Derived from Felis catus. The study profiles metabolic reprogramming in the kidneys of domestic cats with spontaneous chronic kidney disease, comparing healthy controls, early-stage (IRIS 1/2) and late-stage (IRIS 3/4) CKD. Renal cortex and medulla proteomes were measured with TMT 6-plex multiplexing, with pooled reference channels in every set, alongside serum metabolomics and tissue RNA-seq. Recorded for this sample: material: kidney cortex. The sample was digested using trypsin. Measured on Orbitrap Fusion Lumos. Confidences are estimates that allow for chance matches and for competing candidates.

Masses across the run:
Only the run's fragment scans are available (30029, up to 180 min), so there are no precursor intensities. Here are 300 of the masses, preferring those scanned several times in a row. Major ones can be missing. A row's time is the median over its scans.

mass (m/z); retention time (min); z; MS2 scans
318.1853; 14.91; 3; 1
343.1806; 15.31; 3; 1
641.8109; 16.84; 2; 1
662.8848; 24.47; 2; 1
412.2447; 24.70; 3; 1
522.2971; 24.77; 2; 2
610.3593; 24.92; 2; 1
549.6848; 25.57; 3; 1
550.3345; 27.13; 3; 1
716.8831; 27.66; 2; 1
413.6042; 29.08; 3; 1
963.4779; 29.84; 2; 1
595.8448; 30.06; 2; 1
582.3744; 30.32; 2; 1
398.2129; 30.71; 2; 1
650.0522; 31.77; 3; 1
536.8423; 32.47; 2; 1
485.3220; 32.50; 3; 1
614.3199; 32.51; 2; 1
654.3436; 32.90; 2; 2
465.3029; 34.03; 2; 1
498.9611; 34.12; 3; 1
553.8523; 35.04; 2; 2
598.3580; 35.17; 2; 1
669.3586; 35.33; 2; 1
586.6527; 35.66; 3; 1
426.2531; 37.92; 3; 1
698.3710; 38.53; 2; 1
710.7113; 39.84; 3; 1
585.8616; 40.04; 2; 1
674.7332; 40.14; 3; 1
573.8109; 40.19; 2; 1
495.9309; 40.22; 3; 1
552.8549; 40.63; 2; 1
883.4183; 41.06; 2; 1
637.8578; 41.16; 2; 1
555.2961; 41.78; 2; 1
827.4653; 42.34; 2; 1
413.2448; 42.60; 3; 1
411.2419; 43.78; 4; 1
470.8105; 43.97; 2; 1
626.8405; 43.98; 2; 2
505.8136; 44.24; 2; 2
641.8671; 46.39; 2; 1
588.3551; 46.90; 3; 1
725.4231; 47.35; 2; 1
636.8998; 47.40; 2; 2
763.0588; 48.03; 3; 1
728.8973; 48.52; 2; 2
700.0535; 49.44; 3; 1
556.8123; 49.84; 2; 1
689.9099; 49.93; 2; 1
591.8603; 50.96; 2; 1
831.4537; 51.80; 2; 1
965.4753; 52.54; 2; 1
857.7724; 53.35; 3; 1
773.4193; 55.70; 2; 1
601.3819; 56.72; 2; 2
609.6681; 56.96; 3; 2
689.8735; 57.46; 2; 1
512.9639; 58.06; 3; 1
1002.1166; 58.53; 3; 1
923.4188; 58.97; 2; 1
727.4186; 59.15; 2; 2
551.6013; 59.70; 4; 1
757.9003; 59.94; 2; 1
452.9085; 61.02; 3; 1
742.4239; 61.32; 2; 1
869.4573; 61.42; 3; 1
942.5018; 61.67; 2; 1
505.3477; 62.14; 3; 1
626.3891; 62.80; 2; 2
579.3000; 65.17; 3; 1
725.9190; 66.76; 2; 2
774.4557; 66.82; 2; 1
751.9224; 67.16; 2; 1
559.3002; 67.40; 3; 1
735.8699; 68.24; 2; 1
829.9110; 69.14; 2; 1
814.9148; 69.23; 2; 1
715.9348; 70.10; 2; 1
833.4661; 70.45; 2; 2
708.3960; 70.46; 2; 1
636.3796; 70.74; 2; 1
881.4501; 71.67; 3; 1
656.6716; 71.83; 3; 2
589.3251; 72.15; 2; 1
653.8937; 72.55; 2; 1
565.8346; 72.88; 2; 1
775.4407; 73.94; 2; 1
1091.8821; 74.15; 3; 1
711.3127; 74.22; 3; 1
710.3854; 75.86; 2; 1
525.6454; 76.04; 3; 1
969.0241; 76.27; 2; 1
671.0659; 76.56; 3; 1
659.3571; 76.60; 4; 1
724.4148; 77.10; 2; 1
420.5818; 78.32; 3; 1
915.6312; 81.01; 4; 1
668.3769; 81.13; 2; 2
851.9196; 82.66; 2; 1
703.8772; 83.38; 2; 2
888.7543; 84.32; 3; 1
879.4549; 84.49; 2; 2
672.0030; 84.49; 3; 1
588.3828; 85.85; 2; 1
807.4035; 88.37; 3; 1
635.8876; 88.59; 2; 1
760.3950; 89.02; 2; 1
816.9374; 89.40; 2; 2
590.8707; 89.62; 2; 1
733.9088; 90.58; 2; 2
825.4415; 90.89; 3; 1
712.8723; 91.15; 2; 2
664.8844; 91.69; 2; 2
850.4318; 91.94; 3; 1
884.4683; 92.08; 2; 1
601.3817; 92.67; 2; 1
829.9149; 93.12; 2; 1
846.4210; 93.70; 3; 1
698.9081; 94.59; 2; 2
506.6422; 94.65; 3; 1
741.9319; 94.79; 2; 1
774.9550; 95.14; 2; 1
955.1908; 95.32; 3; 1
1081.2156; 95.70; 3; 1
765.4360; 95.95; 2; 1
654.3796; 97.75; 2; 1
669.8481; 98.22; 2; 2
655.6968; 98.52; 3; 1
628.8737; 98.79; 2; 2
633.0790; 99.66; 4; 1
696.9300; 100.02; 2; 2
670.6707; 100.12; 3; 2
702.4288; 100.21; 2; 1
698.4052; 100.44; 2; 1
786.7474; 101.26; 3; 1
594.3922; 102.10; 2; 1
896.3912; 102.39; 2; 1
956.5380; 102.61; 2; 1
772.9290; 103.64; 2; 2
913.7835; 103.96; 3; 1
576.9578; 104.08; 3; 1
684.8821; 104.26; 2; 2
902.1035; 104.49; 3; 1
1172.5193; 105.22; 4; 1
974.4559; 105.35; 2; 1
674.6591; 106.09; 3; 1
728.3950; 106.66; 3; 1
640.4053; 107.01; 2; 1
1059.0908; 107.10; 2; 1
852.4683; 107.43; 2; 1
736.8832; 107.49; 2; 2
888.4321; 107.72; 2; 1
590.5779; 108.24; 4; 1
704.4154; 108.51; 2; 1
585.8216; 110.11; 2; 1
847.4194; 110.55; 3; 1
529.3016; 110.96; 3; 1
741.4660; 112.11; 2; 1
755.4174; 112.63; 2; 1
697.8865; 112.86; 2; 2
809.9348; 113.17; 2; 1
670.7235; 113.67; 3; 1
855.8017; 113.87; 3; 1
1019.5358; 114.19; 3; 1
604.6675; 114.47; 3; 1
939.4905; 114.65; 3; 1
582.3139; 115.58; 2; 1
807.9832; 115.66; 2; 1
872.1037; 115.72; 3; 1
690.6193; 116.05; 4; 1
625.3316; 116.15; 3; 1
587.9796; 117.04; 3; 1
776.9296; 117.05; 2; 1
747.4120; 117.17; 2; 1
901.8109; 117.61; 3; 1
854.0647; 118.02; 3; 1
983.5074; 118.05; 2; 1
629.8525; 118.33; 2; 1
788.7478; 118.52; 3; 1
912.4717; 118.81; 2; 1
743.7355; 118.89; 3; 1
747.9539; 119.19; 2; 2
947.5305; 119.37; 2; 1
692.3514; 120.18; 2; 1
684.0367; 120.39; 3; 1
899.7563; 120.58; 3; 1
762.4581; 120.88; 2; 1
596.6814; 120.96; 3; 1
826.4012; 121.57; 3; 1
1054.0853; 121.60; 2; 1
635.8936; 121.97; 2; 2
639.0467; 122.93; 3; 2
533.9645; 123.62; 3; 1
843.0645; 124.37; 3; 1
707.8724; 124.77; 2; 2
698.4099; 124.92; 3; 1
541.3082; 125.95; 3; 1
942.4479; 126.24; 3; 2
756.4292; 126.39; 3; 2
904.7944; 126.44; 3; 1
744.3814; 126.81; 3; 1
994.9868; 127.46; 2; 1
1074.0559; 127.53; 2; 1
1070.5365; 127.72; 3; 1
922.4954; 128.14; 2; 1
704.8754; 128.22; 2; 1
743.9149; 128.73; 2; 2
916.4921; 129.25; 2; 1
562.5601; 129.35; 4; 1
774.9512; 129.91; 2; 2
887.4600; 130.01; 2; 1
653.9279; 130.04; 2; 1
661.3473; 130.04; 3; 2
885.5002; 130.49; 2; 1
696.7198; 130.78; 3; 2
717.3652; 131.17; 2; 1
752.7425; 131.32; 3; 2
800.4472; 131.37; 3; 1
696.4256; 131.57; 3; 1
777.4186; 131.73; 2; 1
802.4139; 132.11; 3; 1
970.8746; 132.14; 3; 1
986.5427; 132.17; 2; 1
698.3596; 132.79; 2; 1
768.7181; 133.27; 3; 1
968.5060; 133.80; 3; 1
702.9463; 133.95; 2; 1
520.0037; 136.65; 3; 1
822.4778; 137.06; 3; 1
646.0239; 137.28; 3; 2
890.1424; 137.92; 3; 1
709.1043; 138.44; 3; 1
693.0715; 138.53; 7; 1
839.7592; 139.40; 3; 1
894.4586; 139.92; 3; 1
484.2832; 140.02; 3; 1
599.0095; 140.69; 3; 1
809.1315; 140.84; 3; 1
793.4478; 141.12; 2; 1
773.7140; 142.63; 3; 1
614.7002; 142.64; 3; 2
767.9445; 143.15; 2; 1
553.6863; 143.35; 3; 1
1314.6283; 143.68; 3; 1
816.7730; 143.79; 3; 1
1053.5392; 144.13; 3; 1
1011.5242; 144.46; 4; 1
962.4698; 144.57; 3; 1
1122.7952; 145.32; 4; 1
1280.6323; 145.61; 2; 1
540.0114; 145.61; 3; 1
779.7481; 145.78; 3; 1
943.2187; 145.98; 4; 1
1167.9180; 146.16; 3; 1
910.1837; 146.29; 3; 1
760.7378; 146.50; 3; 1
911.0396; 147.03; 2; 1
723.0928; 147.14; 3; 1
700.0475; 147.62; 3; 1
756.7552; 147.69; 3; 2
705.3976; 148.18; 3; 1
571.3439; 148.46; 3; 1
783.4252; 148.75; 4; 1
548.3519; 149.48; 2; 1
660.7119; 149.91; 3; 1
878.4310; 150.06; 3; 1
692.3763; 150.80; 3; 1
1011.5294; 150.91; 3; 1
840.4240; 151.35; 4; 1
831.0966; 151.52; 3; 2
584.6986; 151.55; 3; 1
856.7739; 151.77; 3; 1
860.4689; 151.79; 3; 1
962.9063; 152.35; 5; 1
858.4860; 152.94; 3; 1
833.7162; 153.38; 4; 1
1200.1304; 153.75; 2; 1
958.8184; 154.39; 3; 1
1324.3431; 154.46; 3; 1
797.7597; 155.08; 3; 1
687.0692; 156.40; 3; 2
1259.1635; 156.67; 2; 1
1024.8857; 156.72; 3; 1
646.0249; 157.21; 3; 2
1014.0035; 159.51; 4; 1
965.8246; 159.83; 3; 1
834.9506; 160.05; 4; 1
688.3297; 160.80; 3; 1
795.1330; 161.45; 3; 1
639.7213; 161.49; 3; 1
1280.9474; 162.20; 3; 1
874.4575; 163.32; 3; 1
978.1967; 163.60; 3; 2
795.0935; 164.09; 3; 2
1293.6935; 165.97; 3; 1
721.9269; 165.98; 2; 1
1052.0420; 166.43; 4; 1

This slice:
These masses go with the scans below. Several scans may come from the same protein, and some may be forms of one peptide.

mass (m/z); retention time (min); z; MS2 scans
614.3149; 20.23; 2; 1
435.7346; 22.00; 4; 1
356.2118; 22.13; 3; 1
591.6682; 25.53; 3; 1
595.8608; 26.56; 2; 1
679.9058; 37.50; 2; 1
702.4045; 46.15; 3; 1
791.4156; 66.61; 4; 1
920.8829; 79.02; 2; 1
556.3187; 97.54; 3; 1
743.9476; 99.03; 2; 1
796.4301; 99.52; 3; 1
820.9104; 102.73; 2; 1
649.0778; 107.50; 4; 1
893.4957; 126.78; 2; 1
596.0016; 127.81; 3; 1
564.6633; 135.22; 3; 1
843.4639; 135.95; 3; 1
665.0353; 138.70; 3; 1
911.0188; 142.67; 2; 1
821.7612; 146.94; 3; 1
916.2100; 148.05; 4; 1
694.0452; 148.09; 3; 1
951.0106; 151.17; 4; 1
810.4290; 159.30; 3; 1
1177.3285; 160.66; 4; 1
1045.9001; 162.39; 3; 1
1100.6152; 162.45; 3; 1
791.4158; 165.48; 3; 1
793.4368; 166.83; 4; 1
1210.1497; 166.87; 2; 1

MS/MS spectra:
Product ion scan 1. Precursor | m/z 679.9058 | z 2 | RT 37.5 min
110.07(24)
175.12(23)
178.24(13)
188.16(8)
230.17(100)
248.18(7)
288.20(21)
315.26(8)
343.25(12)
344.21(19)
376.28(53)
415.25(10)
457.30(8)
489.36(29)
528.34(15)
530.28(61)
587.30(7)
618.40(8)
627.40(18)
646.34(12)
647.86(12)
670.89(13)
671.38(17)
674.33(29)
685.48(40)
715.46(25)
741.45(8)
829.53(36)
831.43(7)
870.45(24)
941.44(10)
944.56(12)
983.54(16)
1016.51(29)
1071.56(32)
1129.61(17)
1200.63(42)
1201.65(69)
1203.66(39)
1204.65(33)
Ion assignments: y1 376.28; y2 489.36; y4 685.48; y6 829.53; y7 944.56; b1 344.21; b2 415.25; b3 530.28; b4 587.30; b5 674.33; b7 870.45; b8 983.54; a5 646.34; tag ion 230.17
Putative peptide: (tmt)-NADGSPVLK(tmt)
Chance of being right: 99%

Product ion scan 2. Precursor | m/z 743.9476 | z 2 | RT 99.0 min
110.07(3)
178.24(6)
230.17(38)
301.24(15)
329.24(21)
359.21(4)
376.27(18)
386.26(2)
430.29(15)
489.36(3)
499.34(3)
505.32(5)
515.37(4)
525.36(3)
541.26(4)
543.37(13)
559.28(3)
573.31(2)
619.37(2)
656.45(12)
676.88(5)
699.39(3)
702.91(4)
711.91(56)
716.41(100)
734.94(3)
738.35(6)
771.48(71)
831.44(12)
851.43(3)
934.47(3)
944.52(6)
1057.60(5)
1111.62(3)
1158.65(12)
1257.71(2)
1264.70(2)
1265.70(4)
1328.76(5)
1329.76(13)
Ion assignments: y1 376.27; y2 505.32; y3 619.37; y4 716.41; y5 831.44; y6 944.52; y7 1057.60; y8 1158.65; b1 329.24; b2 430.29; b3 543.37; b4 656.45; b5 771.48; b8 1111.62; y4-17 699.39; b3-18 525.36; a1 301.24; a3 515.37; parent-18^2+ 734.94; tag ion 230.17
Putative peptide: (tmt)-VTLLDPNEK(tmt)
Chance of being right: 99%

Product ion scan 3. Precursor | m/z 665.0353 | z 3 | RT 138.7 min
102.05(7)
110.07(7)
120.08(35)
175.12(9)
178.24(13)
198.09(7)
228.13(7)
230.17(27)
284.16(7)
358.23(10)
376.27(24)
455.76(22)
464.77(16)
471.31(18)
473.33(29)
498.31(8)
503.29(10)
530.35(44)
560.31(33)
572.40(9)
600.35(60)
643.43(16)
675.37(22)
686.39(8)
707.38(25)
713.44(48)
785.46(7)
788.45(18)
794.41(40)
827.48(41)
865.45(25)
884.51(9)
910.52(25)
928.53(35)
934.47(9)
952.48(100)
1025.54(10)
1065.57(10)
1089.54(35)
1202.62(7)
Ion assignments: y1 175.12; y5 503.29; y6 560.31; y7 707.38; y8 794.41; y9 865.45; y10 952.48; y11 1065.57; b1 358.23; b2 471.31; b3 600.35; b4 713.44; b5 827.48; b6 928.53; y10-18 934.47; b6-18 910.52; internal-IN 228.13; immonium E 102.05; immonium F 120.08; tag ion 230.17
Putative peptide: (tmt)-QIEINTISASFGGLASR
Chance of being right: 99%

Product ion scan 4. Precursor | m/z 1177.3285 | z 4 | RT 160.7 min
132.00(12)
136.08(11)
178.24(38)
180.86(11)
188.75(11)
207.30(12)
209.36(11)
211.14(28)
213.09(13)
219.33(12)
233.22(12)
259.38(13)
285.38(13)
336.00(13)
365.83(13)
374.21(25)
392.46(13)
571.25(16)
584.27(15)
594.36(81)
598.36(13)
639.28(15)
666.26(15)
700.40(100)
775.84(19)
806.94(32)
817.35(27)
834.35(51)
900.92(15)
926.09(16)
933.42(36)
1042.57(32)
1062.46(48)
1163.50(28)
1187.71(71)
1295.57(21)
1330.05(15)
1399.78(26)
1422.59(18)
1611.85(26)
Ion assignments: y8 1187.71; y8^2+ 594.36; y10 1399.78; y10^2+ 700.40; y12 1611.85; y16^2+ 1042.57; b5 834.35; b6 933.42; b7 1062.46; b8 1163.50; b10 1422.59; internal-PL 211.14; internal-DP 213.09; internal-PLY 374.21; immonium Y 136.08
Putative peptide: (tmt)-EMDNDVETMQQTIEDLEVASDPLYVPDPDPTK(tmt)FPVNR
Chance of being right: 90%

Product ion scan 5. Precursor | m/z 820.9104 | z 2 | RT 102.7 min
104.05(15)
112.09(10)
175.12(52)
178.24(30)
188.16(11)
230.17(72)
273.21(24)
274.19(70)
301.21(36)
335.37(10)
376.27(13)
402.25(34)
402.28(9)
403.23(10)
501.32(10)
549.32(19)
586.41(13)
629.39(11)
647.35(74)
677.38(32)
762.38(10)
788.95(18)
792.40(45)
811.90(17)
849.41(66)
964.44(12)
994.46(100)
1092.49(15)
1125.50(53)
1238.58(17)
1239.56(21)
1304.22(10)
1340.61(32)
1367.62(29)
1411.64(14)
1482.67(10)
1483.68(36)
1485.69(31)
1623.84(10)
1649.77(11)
Ion assignments: y1 175.12; y2 274.19; y3 403.23; y5 647.35; y6 762.38; y7 849.41; y8 964.44; y9 1092.49; y10 1239.56; y11 1340.61; b1 301.21; b2 402.25; b3 549.32; b4 677.38; b5 792.40; b7 994.46; b8 1125.50; b9 1238.58; b10 1367.62; a1 273.21; parent-18^2+ 811.90; immonium M 104.05; immonium R-17 112.09; tag ion 230.17
Putative peptide: (tmt)-ATFQDSDMLEVR
Chance of being right: 99%

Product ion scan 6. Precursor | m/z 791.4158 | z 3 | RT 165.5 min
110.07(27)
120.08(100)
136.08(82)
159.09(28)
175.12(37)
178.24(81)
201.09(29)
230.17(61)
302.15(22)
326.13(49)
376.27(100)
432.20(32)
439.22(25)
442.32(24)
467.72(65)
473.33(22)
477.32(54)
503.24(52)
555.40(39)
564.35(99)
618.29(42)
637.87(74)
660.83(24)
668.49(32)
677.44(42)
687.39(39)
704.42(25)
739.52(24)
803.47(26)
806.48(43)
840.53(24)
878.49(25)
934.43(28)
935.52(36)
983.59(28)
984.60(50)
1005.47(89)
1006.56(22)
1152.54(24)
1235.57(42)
Ion assignments: y1 376.27; y2 477.32; y3 564.35; y4 677.44; y5 806.48; y6 935.52; y7 1006.56; b6 934.43; b7 1005.47; b8 1152.54; b9-18 1235.57; immonium F 120.08; tag ion 230.17
Putative peptide: (tmt)-EDM(ox)LEAAFTLAEEISTK(tmt)
Chance of being right: 99%

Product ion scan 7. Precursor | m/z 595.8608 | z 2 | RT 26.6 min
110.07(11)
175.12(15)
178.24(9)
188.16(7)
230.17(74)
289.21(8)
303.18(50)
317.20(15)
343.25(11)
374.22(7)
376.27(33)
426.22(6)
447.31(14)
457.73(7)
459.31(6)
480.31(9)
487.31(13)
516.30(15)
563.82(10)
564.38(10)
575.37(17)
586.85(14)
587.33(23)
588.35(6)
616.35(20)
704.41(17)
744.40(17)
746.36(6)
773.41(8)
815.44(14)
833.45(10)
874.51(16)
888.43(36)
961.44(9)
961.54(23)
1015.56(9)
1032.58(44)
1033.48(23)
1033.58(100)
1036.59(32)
Ion assignments: y1 376.27; y2 447.31; y3 575.37; y4 704.41; y6 874.51; b1 317.20; b2 374.22; b3 487.31; b4 616.35; b5 744.40; b6 815.44; a1 289.21; a3 459.31; a4 588.35; parent-18^2+ 586.85; tag ion 230.17
Putative peptide: (tmt)-SGLEQAK(tmt)
Chance of being right: 99%
Likely co-fragmented peptide: (tmt)-SQAAWDAGR [z=2] - y1 175.12; y3 303.18; b3 516.30; b4 587.33; y7 746.36; b5 773.41; b6 888.43

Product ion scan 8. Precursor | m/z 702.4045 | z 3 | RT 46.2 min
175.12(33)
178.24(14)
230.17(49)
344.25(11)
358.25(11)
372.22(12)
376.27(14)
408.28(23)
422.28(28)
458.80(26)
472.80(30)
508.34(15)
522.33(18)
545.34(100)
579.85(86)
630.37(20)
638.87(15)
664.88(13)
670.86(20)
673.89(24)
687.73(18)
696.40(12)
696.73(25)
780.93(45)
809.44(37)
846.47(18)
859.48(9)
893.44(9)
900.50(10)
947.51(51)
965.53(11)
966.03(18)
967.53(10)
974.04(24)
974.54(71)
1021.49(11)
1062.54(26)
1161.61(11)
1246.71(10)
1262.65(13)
Ion assignments: y1 175.12; y5 545.34; y8 846.47; y9 947.51; y10 1062.54; y11 1161.61; y12 1262.65; b2^2+ 358.25; b3^2+ 422.28; b4^2+ 472.80; b5^2+ 522.33; b6^2+ 579.85; b7^2+ 630.37; b8^2+ 673.89; b10^2+ 780.93; b11^2+ 809.44; y3-17 372.22; b8-18^2+ 664.88; b13-18^2+ 900.50; parent-18^3+ 696.40; parent-17^3+ 696.73; tag ion 230.17
Putative peptide: (tmt)-K(tmt)QQTVDTSVDGVTIR
Chance of being right: 99%

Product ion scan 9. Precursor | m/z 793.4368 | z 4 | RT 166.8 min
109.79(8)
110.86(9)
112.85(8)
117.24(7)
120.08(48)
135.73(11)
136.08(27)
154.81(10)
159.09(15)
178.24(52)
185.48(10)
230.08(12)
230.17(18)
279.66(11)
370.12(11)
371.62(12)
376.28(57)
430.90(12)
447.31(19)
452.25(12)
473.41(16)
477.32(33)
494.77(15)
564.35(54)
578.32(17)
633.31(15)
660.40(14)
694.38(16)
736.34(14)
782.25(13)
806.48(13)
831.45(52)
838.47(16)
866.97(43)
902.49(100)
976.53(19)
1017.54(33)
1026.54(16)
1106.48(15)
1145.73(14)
Against scan 6, the neutral mass is about 798.49 Da heavier. Shared peaks include that scan's y1, y2, y3 and y5.
Ion assignments: y1 376.28; y2 477.32; y3 564.35; y5 806.48; b10^2+ 831.45; b11^2+ 866.97; b12^2+ 902.49; b14^2+ 1026.54; b14-18^2+ 1017.54; immonium F 120.08; tag ion 230.17
Putative peptide: (tmt)-VFPNK(tmt)EDMLEAAFTLAEEISTK(tmt)
Chance of being right: 90%

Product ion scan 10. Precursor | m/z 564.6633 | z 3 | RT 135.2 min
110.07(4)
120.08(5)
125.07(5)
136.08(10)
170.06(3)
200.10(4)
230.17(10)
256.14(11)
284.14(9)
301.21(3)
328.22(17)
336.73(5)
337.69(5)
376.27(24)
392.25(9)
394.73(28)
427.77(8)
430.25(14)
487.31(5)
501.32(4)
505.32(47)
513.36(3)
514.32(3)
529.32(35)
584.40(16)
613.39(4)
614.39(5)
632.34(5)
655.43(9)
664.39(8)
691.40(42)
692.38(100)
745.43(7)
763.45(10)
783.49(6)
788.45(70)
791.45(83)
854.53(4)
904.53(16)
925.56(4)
Ion assignments: y1 376.27; y2 505.32; y3 691.40; y4 788.45; y4^2+ 394.73; b1 301.21; b2 430.25; b3 529.32; b4 692.38; b5 791.45; b6 904.53; y2-18 487.31; y3-17^2+ 337.69; a3 501.32; a4 664.39; a5 763.45; internal-PW-28 256.14; internal-PW 284.14; immonium Y 136.08; tag ion 230.17
Putative peptide: (tmt)-AEVYVIPWEK(tmt)
Chance of being right: 99%

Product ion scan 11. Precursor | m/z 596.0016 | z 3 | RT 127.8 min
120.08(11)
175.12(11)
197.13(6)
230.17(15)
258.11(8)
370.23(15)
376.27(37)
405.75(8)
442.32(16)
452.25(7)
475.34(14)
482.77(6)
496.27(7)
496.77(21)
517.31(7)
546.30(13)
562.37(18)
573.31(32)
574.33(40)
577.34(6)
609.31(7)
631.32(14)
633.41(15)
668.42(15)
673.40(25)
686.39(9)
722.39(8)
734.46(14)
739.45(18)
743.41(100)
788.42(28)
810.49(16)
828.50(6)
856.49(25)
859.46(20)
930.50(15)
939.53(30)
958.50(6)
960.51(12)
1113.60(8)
Ion assignments: y1 175.12; y4 517.31; y5 574.33; y6 673.40; y7 788.42; y8 859.46; y9 930.50; b3 573.31; b4 686.39; b5 743.41; b6 856.49; b9 1113.60; a6 828.50; internal-AAD 258.11; tag ion 230.17
Putative peptide: (tmt)-EVDIGLAADVGTLQR
Chance of being right: 99%

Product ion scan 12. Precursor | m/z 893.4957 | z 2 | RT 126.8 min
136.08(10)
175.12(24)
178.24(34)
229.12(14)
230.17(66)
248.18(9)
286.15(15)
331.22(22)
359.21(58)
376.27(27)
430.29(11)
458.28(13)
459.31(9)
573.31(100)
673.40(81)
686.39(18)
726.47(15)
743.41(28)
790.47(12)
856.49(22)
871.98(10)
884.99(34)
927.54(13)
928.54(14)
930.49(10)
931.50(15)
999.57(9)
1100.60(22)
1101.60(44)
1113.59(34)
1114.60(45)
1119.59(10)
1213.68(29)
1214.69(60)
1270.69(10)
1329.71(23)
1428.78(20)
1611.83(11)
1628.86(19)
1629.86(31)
The same neutral mass as scan 11, at another charge. Shared peaks include that scan's b3, b4, b5, b6, b9, y1, y6 and y9.
Ion assignments: y1 175.12; y6 673.40; y9 930.49; y11 1100.60; y12 1213.68; b1 359.21; b2 458.28; b3 573.31; b4 686.39; b5 743.41; b6 856.49; b7 927.54; b9 1113.59; y2-17 286.15; a1 331.22; a2 430.29; internal-DI 229.12; tag ion 230.17; b7 13C 928.54; b9 13C 1114.60
Putative peptide: (tmt)-EVDIGLAADVGTLQR
Chance of being right: 99%

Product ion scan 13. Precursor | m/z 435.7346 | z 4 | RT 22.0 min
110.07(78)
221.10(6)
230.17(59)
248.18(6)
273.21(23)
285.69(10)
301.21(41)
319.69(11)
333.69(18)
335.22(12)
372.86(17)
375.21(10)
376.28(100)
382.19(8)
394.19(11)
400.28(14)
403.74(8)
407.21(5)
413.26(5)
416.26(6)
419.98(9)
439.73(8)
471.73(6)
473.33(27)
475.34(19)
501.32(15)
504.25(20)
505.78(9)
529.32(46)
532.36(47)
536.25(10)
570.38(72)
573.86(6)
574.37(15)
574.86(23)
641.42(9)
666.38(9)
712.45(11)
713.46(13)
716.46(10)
Ion assignments: y1 376.28; y2 475.34; y3 532.36; y4^2+ 335.22; b2 400.28; b3 529.32; b4 666.38; b4^2+ 333.69; b5^2+ 407.21; b6^2+ 471.73; b7^2+ 536.25; a3 501.32; immonium H 110.07; tag ion 230.17
Putative peptide: (tmt)-IGEHM(ox)EEHGVK(tmt)
Chance of being right: 99%

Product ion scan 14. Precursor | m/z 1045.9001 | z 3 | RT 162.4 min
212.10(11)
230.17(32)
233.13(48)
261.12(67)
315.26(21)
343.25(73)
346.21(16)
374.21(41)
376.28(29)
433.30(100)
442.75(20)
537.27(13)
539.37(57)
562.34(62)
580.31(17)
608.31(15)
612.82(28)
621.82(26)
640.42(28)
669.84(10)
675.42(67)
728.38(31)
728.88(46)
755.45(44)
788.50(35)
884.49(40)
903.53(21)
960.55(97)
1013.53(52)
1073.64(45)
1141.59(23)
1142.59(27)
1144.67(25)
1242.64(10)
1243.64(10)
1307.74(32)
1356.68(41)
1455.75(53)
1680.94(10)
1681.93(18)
Ion assignments: y1 376.28; y2 433.30; y3 562.34; y4 675.42; y5 788.50; y6 903.53; y7 960.55; y8 1073.64; y9 1144.67; y10 1307.74; y13 1680.94; b1 343.25; b3 539.37; b4 640.42; b5 755.45; b6 884.49; b7 1013.53; b8 1141.59; b9 1242.64; b10 1356.68; b11 1455.75; a1 315.26; internal-PY-28 233.13; internal-PY 261.12; internal-PYI 374.21; internal-PYIY 537.27; internal-PYIYA 608.31; tag ion 230.17; b8 13C 1142.59; b9 13C 1243.64; y13 13C 1681.93
Putative peptide: (tmt)-IPVTDEEQTNVPYIYAIGDILEGK(tmt)
Chance of being right: 99%

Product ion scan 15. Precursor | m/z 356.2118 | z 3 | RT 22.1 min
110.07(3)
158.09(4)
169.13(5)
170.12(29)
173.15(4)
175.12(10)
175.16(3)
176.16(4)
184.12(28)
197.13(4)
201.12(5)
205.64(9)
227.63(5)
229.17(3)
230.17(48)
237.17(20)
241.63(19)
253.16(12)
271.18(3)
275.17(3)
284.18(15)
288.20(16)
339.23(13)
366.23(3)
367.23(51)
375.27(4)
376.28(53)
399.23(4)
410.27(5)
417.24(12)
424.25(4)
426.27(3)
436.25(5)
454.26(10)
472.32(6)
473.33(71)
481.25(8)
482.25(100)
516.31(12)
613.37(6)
Ion assignments: y1 175.12; y2 288.20; y3 417.24; y4 516.31; y5 613.37; b1 367.23; b1^2+ 184.12; b2 454.26; b2^2+ 227.63; y1-17 158.09; y2-17 271.18; y3-18 399.23; b2-18 436.25; a1 339.23; a2 426.27; immonium H 110.07; tag ion 230.17
Putative peptide: (tmt)-HSPVEIR
Chance of being right: 99%

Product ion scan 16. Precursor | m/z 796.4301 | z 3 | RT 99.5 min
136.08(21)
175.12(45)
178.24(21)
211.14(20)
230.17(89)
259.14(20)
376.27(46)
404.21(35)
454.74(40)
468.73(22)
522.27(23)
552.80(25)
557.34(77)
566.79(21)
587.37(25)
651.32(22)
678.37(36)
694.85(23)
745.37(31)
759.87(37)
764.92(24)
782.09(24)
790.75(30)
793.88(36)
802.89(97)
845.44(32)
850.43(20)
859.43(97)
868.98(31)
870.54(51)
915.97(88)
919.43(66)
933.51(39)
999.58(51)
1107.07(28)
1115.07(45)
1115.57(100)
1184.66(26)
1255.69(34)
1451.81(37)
Ion assignments: y1 175.12; y5 557.34; y8 870.54; y9 999.58; y11 1184.66; y12 1255.69; y14 1451.81; y16^2+ 868.98; y17^2+ 933.51; b2 522.27; b3 651.32; b4^2+ 404.21; b5^2+ 468.73; b7^2+ 566.79; b10^2+ 694.85; b12^2+ 802.89; b13^2+ 859.43; b14^2+ 915.97; b18^2+ 1107.07; y2-17 259.14; b5-17 919.43; b12-18^2+ 793.88; b13-18^2+ 850.43; parent-17^3+ 790.75; internal-LP 211.14; immonium Y 136.08; tag ion 230.17
Putative peptide: (tmt)-YEEREPVAGQESLLPLATR
Chance of being right: 99%

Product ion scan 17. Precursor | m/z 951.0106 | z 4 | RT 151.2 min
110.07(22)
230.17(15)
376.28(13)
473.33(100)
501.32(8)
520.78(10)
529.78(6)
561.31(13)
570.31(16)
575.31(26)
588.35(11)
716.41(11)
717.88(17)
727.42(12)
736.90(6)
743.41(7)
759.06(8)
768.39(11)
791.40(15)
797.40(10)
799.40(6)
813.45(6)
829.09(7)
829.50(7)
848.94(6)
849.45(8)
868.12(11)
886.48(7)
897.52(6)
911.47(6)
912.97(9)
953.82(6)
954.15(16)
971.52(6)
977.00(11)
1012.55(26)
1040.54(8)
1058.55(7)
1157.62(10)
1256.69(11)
Ion assignments: y1 376.28; y2 473.33; y3 588.35; y4 716.41; y5 829.50; b3 501.32; b5 727.42; b7 897.52; b8 1012.55; b9^2+ 575.31; b12^2+ 717.88; b13^2+ 799.40; b14^2+ 848.94; b15^2+ 912.97; b16^2+ 977.00; b20^3+ 768.39; b21^3+ 797.40; b23^3+ 868.12; b25^3+ 953.82; immonium H 110.07; tag ion 230.17; b25^3+ 13C 954.15
Putative peptide: (tmt)-GLTPEVADHIGDYVQQHGGVSLVEQLLQDPK(tmt)
Chance of being right: 99%

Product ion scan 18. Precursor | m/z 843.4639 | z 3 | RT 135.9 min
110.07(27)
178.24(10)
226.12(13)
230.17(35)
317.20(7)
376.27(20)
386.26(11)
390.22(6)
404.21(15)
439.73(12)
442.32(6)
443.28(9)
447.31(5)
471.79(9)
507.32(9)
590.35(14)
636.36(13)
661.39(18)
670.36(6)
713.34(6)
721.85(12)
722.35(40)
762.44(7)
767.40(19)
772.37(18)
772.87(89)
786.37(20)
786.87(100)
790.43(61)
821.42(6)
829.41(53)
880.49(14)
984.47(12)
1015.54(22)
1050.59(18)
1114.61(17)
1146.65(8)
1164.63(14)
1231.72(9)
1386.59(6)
Ion assignments: y1 376.27; y2 507.32; y3 636.36; y4 767.40; y5 880.49; y7 1050.59; y8 1164.63; b2 443.28; b3 590.35; b4 661.39; b5 790.43; b7 1015.54; b8 1114.61; a5 762.44; immonium H 110.07; tag ion 230.17
Putative peptide: (tmt)-NVFAEPQVLHNGLIMEMK(tmt)
Chance of being right: 99%

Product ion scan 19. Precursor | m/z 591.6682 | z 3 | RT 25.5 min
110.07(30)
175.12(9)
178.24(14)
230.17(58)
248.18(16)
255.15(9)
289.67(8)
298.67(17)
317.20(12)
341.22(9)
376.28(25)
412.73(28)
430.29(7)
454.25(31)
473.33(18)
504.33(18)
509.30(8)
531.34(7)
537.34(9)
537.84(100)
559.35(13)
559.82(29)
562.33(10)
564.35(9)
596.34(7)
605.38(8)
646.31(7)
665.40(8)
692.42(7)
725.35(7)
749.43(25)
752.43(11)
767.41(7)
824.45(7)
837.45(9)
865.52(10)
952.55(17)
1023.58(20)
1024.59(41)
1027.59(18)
Ion assignments: y1 376.28; y3 504.33; y4 605.38; y5 692.42; y6 749.43; b3 509.30; b3^2+ 255.15; b4 596.34; b4^2+ 298.67; b6 824.45; b6^2+ 412.73; y2-17 430.29; b4-18^2+ 289.67; b7-18^2+ 454.25; immonium H 110.07; tag ion 230.17
Putative peptide: (tmt)-AAHSIDTVGSTGAK(tmt)
Chance of being right: 99%

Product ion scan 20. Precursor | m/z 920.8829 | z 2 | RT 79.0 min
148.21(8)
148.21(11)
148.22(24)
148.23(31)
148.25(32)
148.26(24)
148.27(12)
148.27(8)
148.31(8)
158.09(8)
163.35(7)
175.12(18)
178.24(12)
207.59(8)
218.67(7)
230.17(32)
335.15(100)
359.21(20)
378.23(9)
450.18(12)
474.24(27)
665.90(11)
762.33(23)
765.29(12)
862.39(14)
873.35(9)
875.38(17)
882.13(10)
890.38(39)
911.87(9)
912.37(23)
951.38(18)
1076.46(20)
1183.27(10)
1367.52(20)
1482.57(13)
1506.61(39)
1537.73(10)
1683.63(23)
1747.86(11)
Ion assignments: y1 175.12; y2 335.15; y3 450.18; y5 765.29; y6 951.38; y9 1367.52; y10 1482.57; b1 359.21; b2 474.24; b4 762.33; b5 890.38; b6 1076.46; b9 1506.61; y1-17 158.09; b5-17 873.35; a5 862.39; parent-18^2+ 911.87; parent-17^2+ 912.37; tag ion 230.17
Putative peptide: (tmt)-EDC(cam)QQWWEDC(cam)R
Chance of being right: 99%

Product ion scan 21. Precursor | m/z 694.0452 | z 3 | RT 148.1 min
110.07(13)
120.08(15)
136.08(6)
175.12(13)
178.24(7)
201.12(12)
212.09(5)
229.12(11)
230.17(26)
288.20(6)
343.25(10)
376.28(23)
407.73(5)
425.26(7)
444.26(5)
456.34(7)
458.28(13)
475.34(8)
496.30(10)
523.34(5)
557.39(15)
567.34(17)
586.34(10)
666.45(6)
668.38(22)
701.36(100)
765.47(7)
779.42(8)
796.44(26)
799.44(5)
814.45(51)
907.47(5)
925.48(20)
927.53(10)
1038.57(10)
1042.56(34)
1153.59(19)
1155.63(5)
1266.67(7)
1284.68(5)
Ion assignments: y1 175.12; y2 288.20; y3 425.26; y4 496.30; y5 567.34; y6 668.38; y7 796.44; y8 925.48; y9 1038.57; y10 1153.59; y11 1266.67; b1 343.25; b2 458.28; b3 586.34; b4 701.36; b5 814.45; b6 927.53; b7 1042.56; b9 1284.68; y7-17 779.42; y8-18 907.47; internal-DI-28 201.12; internal-DI 229.12; immonium H 110.07; tag ion 230.17
Putative peptide: (tmt)-LDQDIIDLEQTAAHLR
Chance of being right: 99%

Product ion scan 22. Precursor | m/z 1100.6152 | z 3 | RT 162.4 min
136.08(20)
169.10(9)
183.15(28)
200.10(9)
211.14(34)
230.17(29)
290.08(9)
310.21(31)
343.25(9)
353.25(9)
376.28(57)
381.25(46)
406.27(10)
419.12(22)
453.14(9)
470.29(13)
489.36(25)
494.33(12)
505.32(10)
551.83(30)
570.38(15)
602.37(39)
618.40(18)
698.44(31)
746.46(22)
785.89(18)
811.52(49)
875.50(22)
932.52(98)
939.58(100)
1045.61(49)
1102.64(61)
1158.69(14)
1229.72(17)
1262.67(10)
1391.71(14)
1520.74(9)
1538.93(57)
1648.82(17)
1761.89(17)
Ion assignments: y1 376.28; y2 489.36; y3 618.40; y4 746.46; y5 875.50; y6 932.52; y7 1045.61; y8 1158.69; y9 1229.72; y12 1538.93; b1 343.25; b3 570.38; b4 698.44; b5 811.52; b6 939.58; b7 1102.64; b8 1262.67; b9 1391.71; b12 1648.82; b13 1761.89; internal-IP-28 183.15; internal-IP 211.14; internal-C(cam)E 290.08; internal-PLV 310.21; internal-GIPL 381.25; internal-C(cam)EE 419.12; internal-YC(cam)E 453.14; internal-PLVAI 494.33; immonium Y 136.08; tag ion 230.17
Putative peptide: (tmt)-LLNQLQYC(cam)EEAGIPLVAIIGEQELK(tmt)
Chance of being right: 99%

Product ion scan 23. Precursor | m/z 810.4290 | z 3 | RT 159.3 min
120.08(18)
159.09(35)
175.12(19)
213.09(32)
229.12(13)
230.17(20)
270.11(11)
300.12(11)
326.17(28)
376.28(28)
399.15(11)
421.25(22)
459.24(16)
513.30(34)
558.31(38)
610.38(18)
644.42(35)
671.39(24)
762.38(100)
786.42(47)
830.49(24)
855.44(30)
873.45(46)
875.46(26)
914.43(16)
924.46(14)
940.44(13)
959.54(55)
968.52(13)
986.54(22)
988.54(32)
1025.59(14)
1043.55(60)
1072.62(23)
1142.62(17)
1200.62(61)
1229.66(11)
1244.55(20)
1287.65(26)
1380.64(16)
Ion assignments: y1 175.12; y3 421.25; y6 762.38; y7 875.46; y8 988.54; y10 1200.62; y11 1287.65; b2 459.24; b3 558.31; b4 671.39; b5 786.42; b6 873.45; b7 986.54; b8 1043.55; b9 1142.62; b10 1229.66; b6-18 855.44; b7-18 968.52; internal-PD 213.09; internal-LD 229.12; internal-SPD 300.12; internal-PDL 326.17; immonium F 120.08; tag ion 230.17
Putative peptide: (tmt)-NDVLDSLGVSPDLLPEDFVR
Chance of being right: 99%

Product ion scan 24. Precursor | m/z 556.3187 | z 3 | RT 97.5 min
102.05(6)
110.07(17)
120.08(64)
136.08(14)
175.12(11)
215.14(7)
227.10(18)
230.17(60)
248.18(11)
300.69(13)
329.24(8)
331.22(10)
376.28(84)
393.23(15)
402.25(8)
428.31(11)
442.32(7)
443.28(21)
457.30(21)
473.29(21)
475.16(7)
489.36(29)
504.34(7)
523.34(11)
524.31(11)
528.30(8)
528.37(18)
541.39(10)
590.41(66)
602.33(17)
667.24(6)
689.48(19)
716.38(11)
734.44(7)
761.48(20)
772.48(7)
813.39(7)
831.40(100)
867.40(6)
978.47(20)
Ion assignments: y1 376.28; y2 489.36; y3 590.41; y4 689.48; b1 331.22; b2 402.25; b3 473.29; b4 602.33; b5 716.38; b6 831.40; b7 978.47; b6-18 813.39; internal-TL 215.14; immonium E 102.05; immonium F 120.08; tag ion 230.17
Putative peptide: (tmt)-TAAENDFVTLK(tmt)
Chance of being right: 99%

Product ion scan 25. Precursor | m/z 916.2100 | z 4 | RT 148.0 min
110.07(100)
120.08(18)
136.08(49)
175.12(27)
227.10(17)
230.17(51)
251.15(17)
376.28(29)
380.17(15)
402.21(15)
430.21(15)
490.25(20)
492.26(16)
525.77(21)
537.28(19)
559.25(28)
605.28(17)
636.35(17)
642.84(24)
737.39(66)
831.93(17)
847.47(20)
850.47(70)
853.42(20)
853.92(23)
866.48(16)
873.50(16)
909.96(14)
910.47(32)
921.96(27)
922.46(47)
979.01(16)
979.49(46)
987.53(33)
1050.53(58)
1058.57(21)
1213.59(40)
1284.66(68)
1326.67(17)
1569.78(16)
Ion assignments: y1 175.12; y4 537.28; y5 636.35; y6 737.39; y7 850.47; y8 987.53; y9 1058.57; y11 1284.66; y11^2+ 642.84; y17^2+ 921.96; b2 492.26; b7 979.49; b8 1050.53; b9 1213.59; b10 1326.67; b13^2+ 853.42; b14^2+ 909.96; internal-EP 227.10; internal-HL 251.15; internal-NQH 380.17; internal-PGFGA 430.21; internal-PGFGAE 559.25; immonium H 110.07; immonium F 120.08; immonium Y 136.08; tag ion 230.17; b13^2+ 13C 853.92; b14^2+ 13C 910.47; y17^2+ 13C 922.46
Putative peptide: (tmt)-FDTGSLEAYLNQHLPGFGAEPEAHLTVAQYR selected as M+1
Chance of being right: 70%
Other contenders: (tmt)-FDTGSLEAYLN(deam)QHLPGFGAEPEAHLTVAQYR (10%)

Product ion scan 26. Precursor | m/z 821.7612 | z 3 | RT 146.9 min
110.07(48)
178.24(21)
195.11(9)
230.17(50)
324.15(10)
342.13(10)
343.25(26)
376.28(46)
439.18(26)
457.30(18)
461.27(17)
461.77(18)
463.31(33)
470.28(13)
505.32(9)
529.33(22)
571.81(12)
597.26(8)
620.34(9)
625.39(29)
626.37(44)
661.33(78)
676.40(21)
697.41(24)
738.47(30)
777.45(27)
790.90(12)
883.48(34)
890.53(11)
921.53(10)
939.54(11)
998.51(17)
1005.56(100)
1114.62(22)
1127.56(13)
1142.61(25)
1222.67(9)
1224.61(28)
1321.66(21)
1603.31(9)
Ion assignments: y1 376.28; y2 463.31; y3 626.37; y4 697.41; y5 883.48; y6 998.51; y7 1127.56; y8 1224.61; y9 1321.66; y9^2+ 661.33; b1 343.25; b2 529.33; b3 676.40; b4 777.45; b5 890.53; b6 1005.56; b7 1142.61; b7^2+ 571.81; b8^2+ 620.34; b11^2+ 790.90; a7 1114.62; internal-PP 195.11; internal-PPE 324.15; internal-PED 342.13; internal-PPED 439.18; immonium H 110.07; tag ion 230.17
Putative peptide: (tmt)-LWFTLDHPPEDWAYSK(tmt)
Chance of being right: 99%

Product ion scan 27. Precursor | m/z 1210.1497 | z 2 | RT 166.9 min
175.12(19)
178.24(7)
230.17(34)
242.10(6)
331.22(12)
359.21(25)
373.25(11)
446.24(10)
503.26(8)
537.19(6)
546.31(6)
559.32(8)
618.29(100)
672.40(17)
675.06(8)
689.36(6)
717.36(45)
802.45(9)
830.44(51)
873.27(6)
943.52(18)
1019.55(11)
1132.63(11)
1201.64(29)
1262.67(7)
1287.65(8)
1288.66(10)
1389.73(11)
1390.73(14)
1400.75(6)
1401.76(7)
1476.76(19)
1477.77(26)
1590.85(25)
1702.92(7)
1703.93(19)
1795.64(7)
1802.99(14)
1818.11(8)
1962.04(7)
Ion assignments: y1 175.12; y3 373.25; y5 559.32; y6 672.40; y9 1019.55; y10 1132.63; y13 1389.73; y14 1476.76; y16 1702.92; b1 359.21; b2 446.24; b3 503.26; b4 618.29; b5 717.36; b6 830.44; b7 943.52; b11 1287.65; b12 1400.75; a1 331.22; a5 689.36; a6 802.45; parent-17^2+ 1201.64; tag ion 230.17; b11 13C 1288.66; y13 13C 1390.73; b12 13C 1401.76; y14 13C 1477.77
Putative peptide: (tmt)-ESGDVLLSGAEIFAELGEVVR
Chance of being right: 99%

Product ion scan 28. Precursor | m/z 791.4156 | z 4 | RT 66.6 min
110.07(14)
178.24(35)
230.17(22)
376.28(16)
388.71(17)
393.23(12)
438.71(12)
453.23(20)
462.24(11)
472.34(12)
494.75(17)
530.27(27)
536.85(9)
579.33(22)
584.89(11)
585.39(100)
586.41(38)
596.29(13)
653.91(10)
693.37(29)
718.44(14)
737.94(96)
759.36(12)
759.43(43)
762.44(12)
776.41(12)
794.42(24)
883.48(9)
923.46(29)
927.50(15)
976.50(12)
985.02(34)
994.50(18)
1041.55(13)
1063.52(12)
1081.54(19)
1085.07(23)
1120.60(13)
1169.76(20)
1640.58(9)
Ion assignments: y1 376.28; y3 586.41; y4^2+ 472.34; y5^2+ 536.85; y6 1169.76; y6^2+ 585.39; y7^2+ 653.91; y8^2+ 718.44; y12^2+ 927.50; y13^2+ 985.02; y14^2+ 1041.55; y15^2+ 1085.07; y16^2+ 1120.60; b1 393.23; b3 579.33; b4 693.37; b5 794.42; b6 923.46; b7 994.50; b8 1081.54; b5-18 776.41; b8-18 1063.52; immonium H 110.07; tag ion 230.17
Putative peptide: (tmt)-YSVNTEASLDSTDDEHPEK(tmt)PIK(tmt)
Chance of being right: 99%

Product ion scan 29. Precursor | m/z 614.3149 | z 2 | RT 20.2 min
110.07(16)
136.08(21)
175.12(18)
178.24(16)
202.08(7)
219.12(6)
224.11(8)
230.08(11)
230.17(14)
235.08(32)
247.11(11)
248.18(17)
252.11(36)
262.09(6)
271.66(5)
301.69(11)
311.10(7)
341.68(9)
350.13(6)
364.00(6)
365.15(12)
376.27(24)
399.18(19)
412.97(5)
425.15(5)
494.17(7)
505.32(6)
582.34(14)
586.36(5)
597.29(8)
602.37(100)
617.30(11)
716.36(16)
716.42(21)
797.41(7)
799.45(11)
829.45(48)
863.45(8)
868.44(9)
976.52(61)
Ion assignments: y1 175.12; y5 617.30; y6 716.36; y7 829.45; y8 976.52; b2 252.11; b3 399.18; b6^2+ 341.68; b2-17 235.08; a2 224.11; immonium H 110.07
Putative peptide: NHFIVAQNER
Chance of being right: 99%

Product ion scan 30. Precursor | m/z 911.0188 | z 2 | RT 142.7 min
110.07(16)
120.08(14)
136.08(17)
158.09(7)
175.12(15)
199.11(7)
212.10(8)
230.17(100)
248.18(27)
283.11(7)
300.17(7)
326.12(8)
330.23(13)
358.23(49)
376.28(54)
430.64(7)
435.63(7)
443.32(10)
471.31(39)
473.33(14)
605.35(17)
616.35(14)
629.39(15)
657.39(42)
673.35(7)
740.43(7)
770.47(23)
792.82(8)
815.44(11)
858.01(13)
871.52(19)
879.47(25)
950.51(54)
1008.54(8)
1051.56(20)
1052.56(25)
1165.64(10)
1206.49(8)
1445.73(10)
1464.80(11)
Ion assignments: y1 376.28; y4 605.35; y7 950.51; y8 1051.56; b1 358.23; b2 471.31; b3 657.39; b4 770.47; b5 871.52; a1 330.23; a2 443.32; a3 629.39; internal-TP 199.11; internal-LW 300.17; immonium F 120.08; tag ion 230.17; y8 13C 1052.56
Putative peptide: (tmt)-QLWITPFTGGDK(tmt)
Chance of being right: 99%

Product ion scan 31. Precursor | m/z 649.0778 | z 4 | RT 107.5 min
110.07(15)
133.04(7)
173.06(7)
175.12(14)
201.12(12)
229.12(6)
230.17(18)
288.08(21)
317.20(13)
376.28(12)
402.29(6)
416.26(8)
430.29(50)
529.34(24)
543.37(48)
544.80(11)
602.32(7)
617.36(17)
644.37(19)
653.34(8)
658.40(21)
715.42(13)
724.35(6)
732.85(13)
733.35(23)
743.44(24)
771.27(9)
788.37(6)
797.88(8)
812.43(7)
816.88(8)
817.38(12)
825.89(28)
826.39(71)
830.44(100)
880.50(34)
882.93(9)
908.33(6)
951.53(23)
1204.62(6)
Ion assignments: y1 175.12; y3 416.26; y4 529.34; y5 644.37; y6 743.44; y7 880.50; y8 951.53; y9^2+ 544.80; y10^2+ 602.32; y12^2+ 732.85; y14^2+ 825.89; b1 317.20; b2 430.29; b3 543.37; b4 658.40; b5 715.42; b6 830.44; y12-17^2+ 724.35; y13-18^2+ 788.37; y14-18^2+ 816.88; y14-17^2+ 817.38; b6-18 812.43; a2 402.29; internal-N(deam)G 173.06; internal-LN(deam)-28 201.12; internal-LN(deam) 229.12; internal-N(deam)GD 288.08; immonium H 110.07; immonium C(cam) 133.04; tag ion 230.17
Putative peptide: (tmt)-SLLN(deam)GDIGEC(cam)TDHAHVDLQLR
Chance of being right: 99%

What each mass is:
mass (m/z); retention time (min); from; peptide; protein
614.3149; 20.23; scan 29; NHFIVAQNER; SULT1C4
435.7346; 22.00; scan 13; (tmt)-IGEHM(ox)EEHGVK(tmt); TXNRD1
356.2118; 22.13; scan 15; (tmt)-HSPVEIR; CES5A
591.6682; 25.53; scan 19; (tmt)-AAHSIDTVGSTGAK(tmt); ACAD11
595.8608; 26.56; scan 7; (tmt)-SGLEQAK(tmt); SULT1C4
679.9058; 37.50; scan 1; (tmt)-NADGSPVLK(tmt); GSS
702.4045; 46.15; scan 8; (tmt)-K(tmt)QQTVDTSVDGVTIR; ITIH1
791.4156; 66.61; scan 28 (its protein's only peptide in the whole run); (tmt)-YSVNTEASLDSTDDEHPEK(tmt)PIK(tmt); ODR4 (rests on one peptide)
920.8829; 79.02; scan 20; (tmt)-EDC(cam)QQWWEDC(cam)R; FOLR1
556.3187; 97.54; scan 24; (tmt)-TAAENDFVTLK(tmt); KRT2 of Homo sapiens (or a close relative), a contaminant
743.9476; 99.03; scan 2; (tmt)-VTLLDPNEK(tmt); CYB5R1
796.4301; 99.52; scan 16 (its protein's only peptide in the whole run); (tmt)-YEEREPVAGQESLLPLATR; TNKS1BP1 (rests on one peptide)
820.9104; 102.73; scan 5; (tmt)-ATFQDSDMLEVR; DHODH
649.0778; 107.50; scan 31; (tmt)-SLLN(deam)GDIGEC(cam)TDHAHVDLQLR; KNG1
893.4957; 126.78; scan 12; (tmt)-EVDIGLAADVGTLQR; ECH1
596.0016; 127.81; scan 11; (tmt)-EVDIGLAADVGTLQR; ECH1
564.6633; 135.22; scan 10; (tmt)-AEVYVIPWEK(tmt); KNG1
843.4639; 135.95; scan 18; (tmt)-NVFAEPQVLHNGLIMEMK(tmt); SUGCT
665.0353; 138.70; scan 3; (tmt)-QIEINTISASFGGLASR; GSS
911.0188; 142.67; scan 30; (tmt)-QLWITPFTGGDK(tmt); ACADS
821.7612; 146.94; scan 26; (tmt)-LWFTLDHPPEDWAYSK(tmt); CYB5R1
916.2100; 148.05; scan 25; (tmt)-FDTGSLEAYLNQHLPGFGAEPEAHLTVAQYR selected as M+1 (uncertain); ACAD11, if the peptide is right
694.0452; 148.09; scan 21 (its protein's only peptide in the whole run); (tmt)-LDQDIIDLEQTAAHLR; Mitochondrial ribosomal protein S2 (A0ABI7VU65) (rests on one peptide)
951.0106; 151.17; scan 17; (tmt)-GLTPEVADHIGDYVQQHGGVSLVEQLLQDPK(tmt); HARS1
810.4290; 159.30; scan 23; (tmt)-NDVLDSLGVSPDLLPEDFVR; SAE1
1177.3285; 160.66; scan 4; (tmt)-EMDNDVETMQQTIEDLEVASDPLYVPDPDPTK(tmt)FPVNR; APPL1
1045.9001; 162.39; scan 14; (tmt)-IPVTDEEQTNVPYIYAIGDILEGK(tmt); TXNRD1
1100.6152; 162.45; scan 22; (tmt)-LLNQLQYC(cam)EEAGIPLVAIIGEQELK(tmt); HARS1
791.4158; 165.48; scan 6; (tmt)-EDM(ox)LEAAFTLAEEISTK(tmt); ECH1
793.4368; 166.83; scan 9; (tmt)-VFPNK(tmt)EDMLEAAFTLAEEISTK(tmt); ECH1
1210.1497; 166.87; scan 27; (tmt)-ESGDVLLSGAEIFAELGEVVR; CRYM

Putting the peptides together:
- Scans 1 and 3: 2 peptides of Glutathione synthetase (GSS, A0ABI8A7W8). These scans cover residues 133-158 of its 506 residues.
- Scans 2 and 26: 2 peptides of NADH-cytochrome b5 reductase (CYB5R1, A0ABI7XJ57). These scans cover residues 38-46 and 239-254 of its 305 residues.
- Scans 6, 9, 11 and 12: 3 peptides of Enoyl-CoA hydratase 1 (ECH1, A0ABI8AAK7). These scans cover residues 189-203 and 238-259 of its 320 residues.
- Scans 7 and 29: 2 peptides of Sulfotransferase (SULT1C4, A0ABI7VZS8). These scans cover residues 98-104 and 273-282 of its 303 residues.
- Scans 10 and 31: 2 peptides of Cystatin kininogen-type domain-containing protein (KNG1, A0ABI7ZEX4). These scans cover residues 220-240 and 353-362 of its 644 residues.
- Scans 13 and 14: 2 peptides of Thioredoxin reductase 1, cytoplasmic (TXNRD1, A0ABI7XWG7). These scans cover residues 401-411 and 481-504 of its 662 residues.
- Scans 17 and 22: 2 peptides of Histidine--tRNA ligase, cytoplasmic (HARS1, A0ABI8AAL7). These scans cover residues 258-288 and 448-472 of its 509 residues.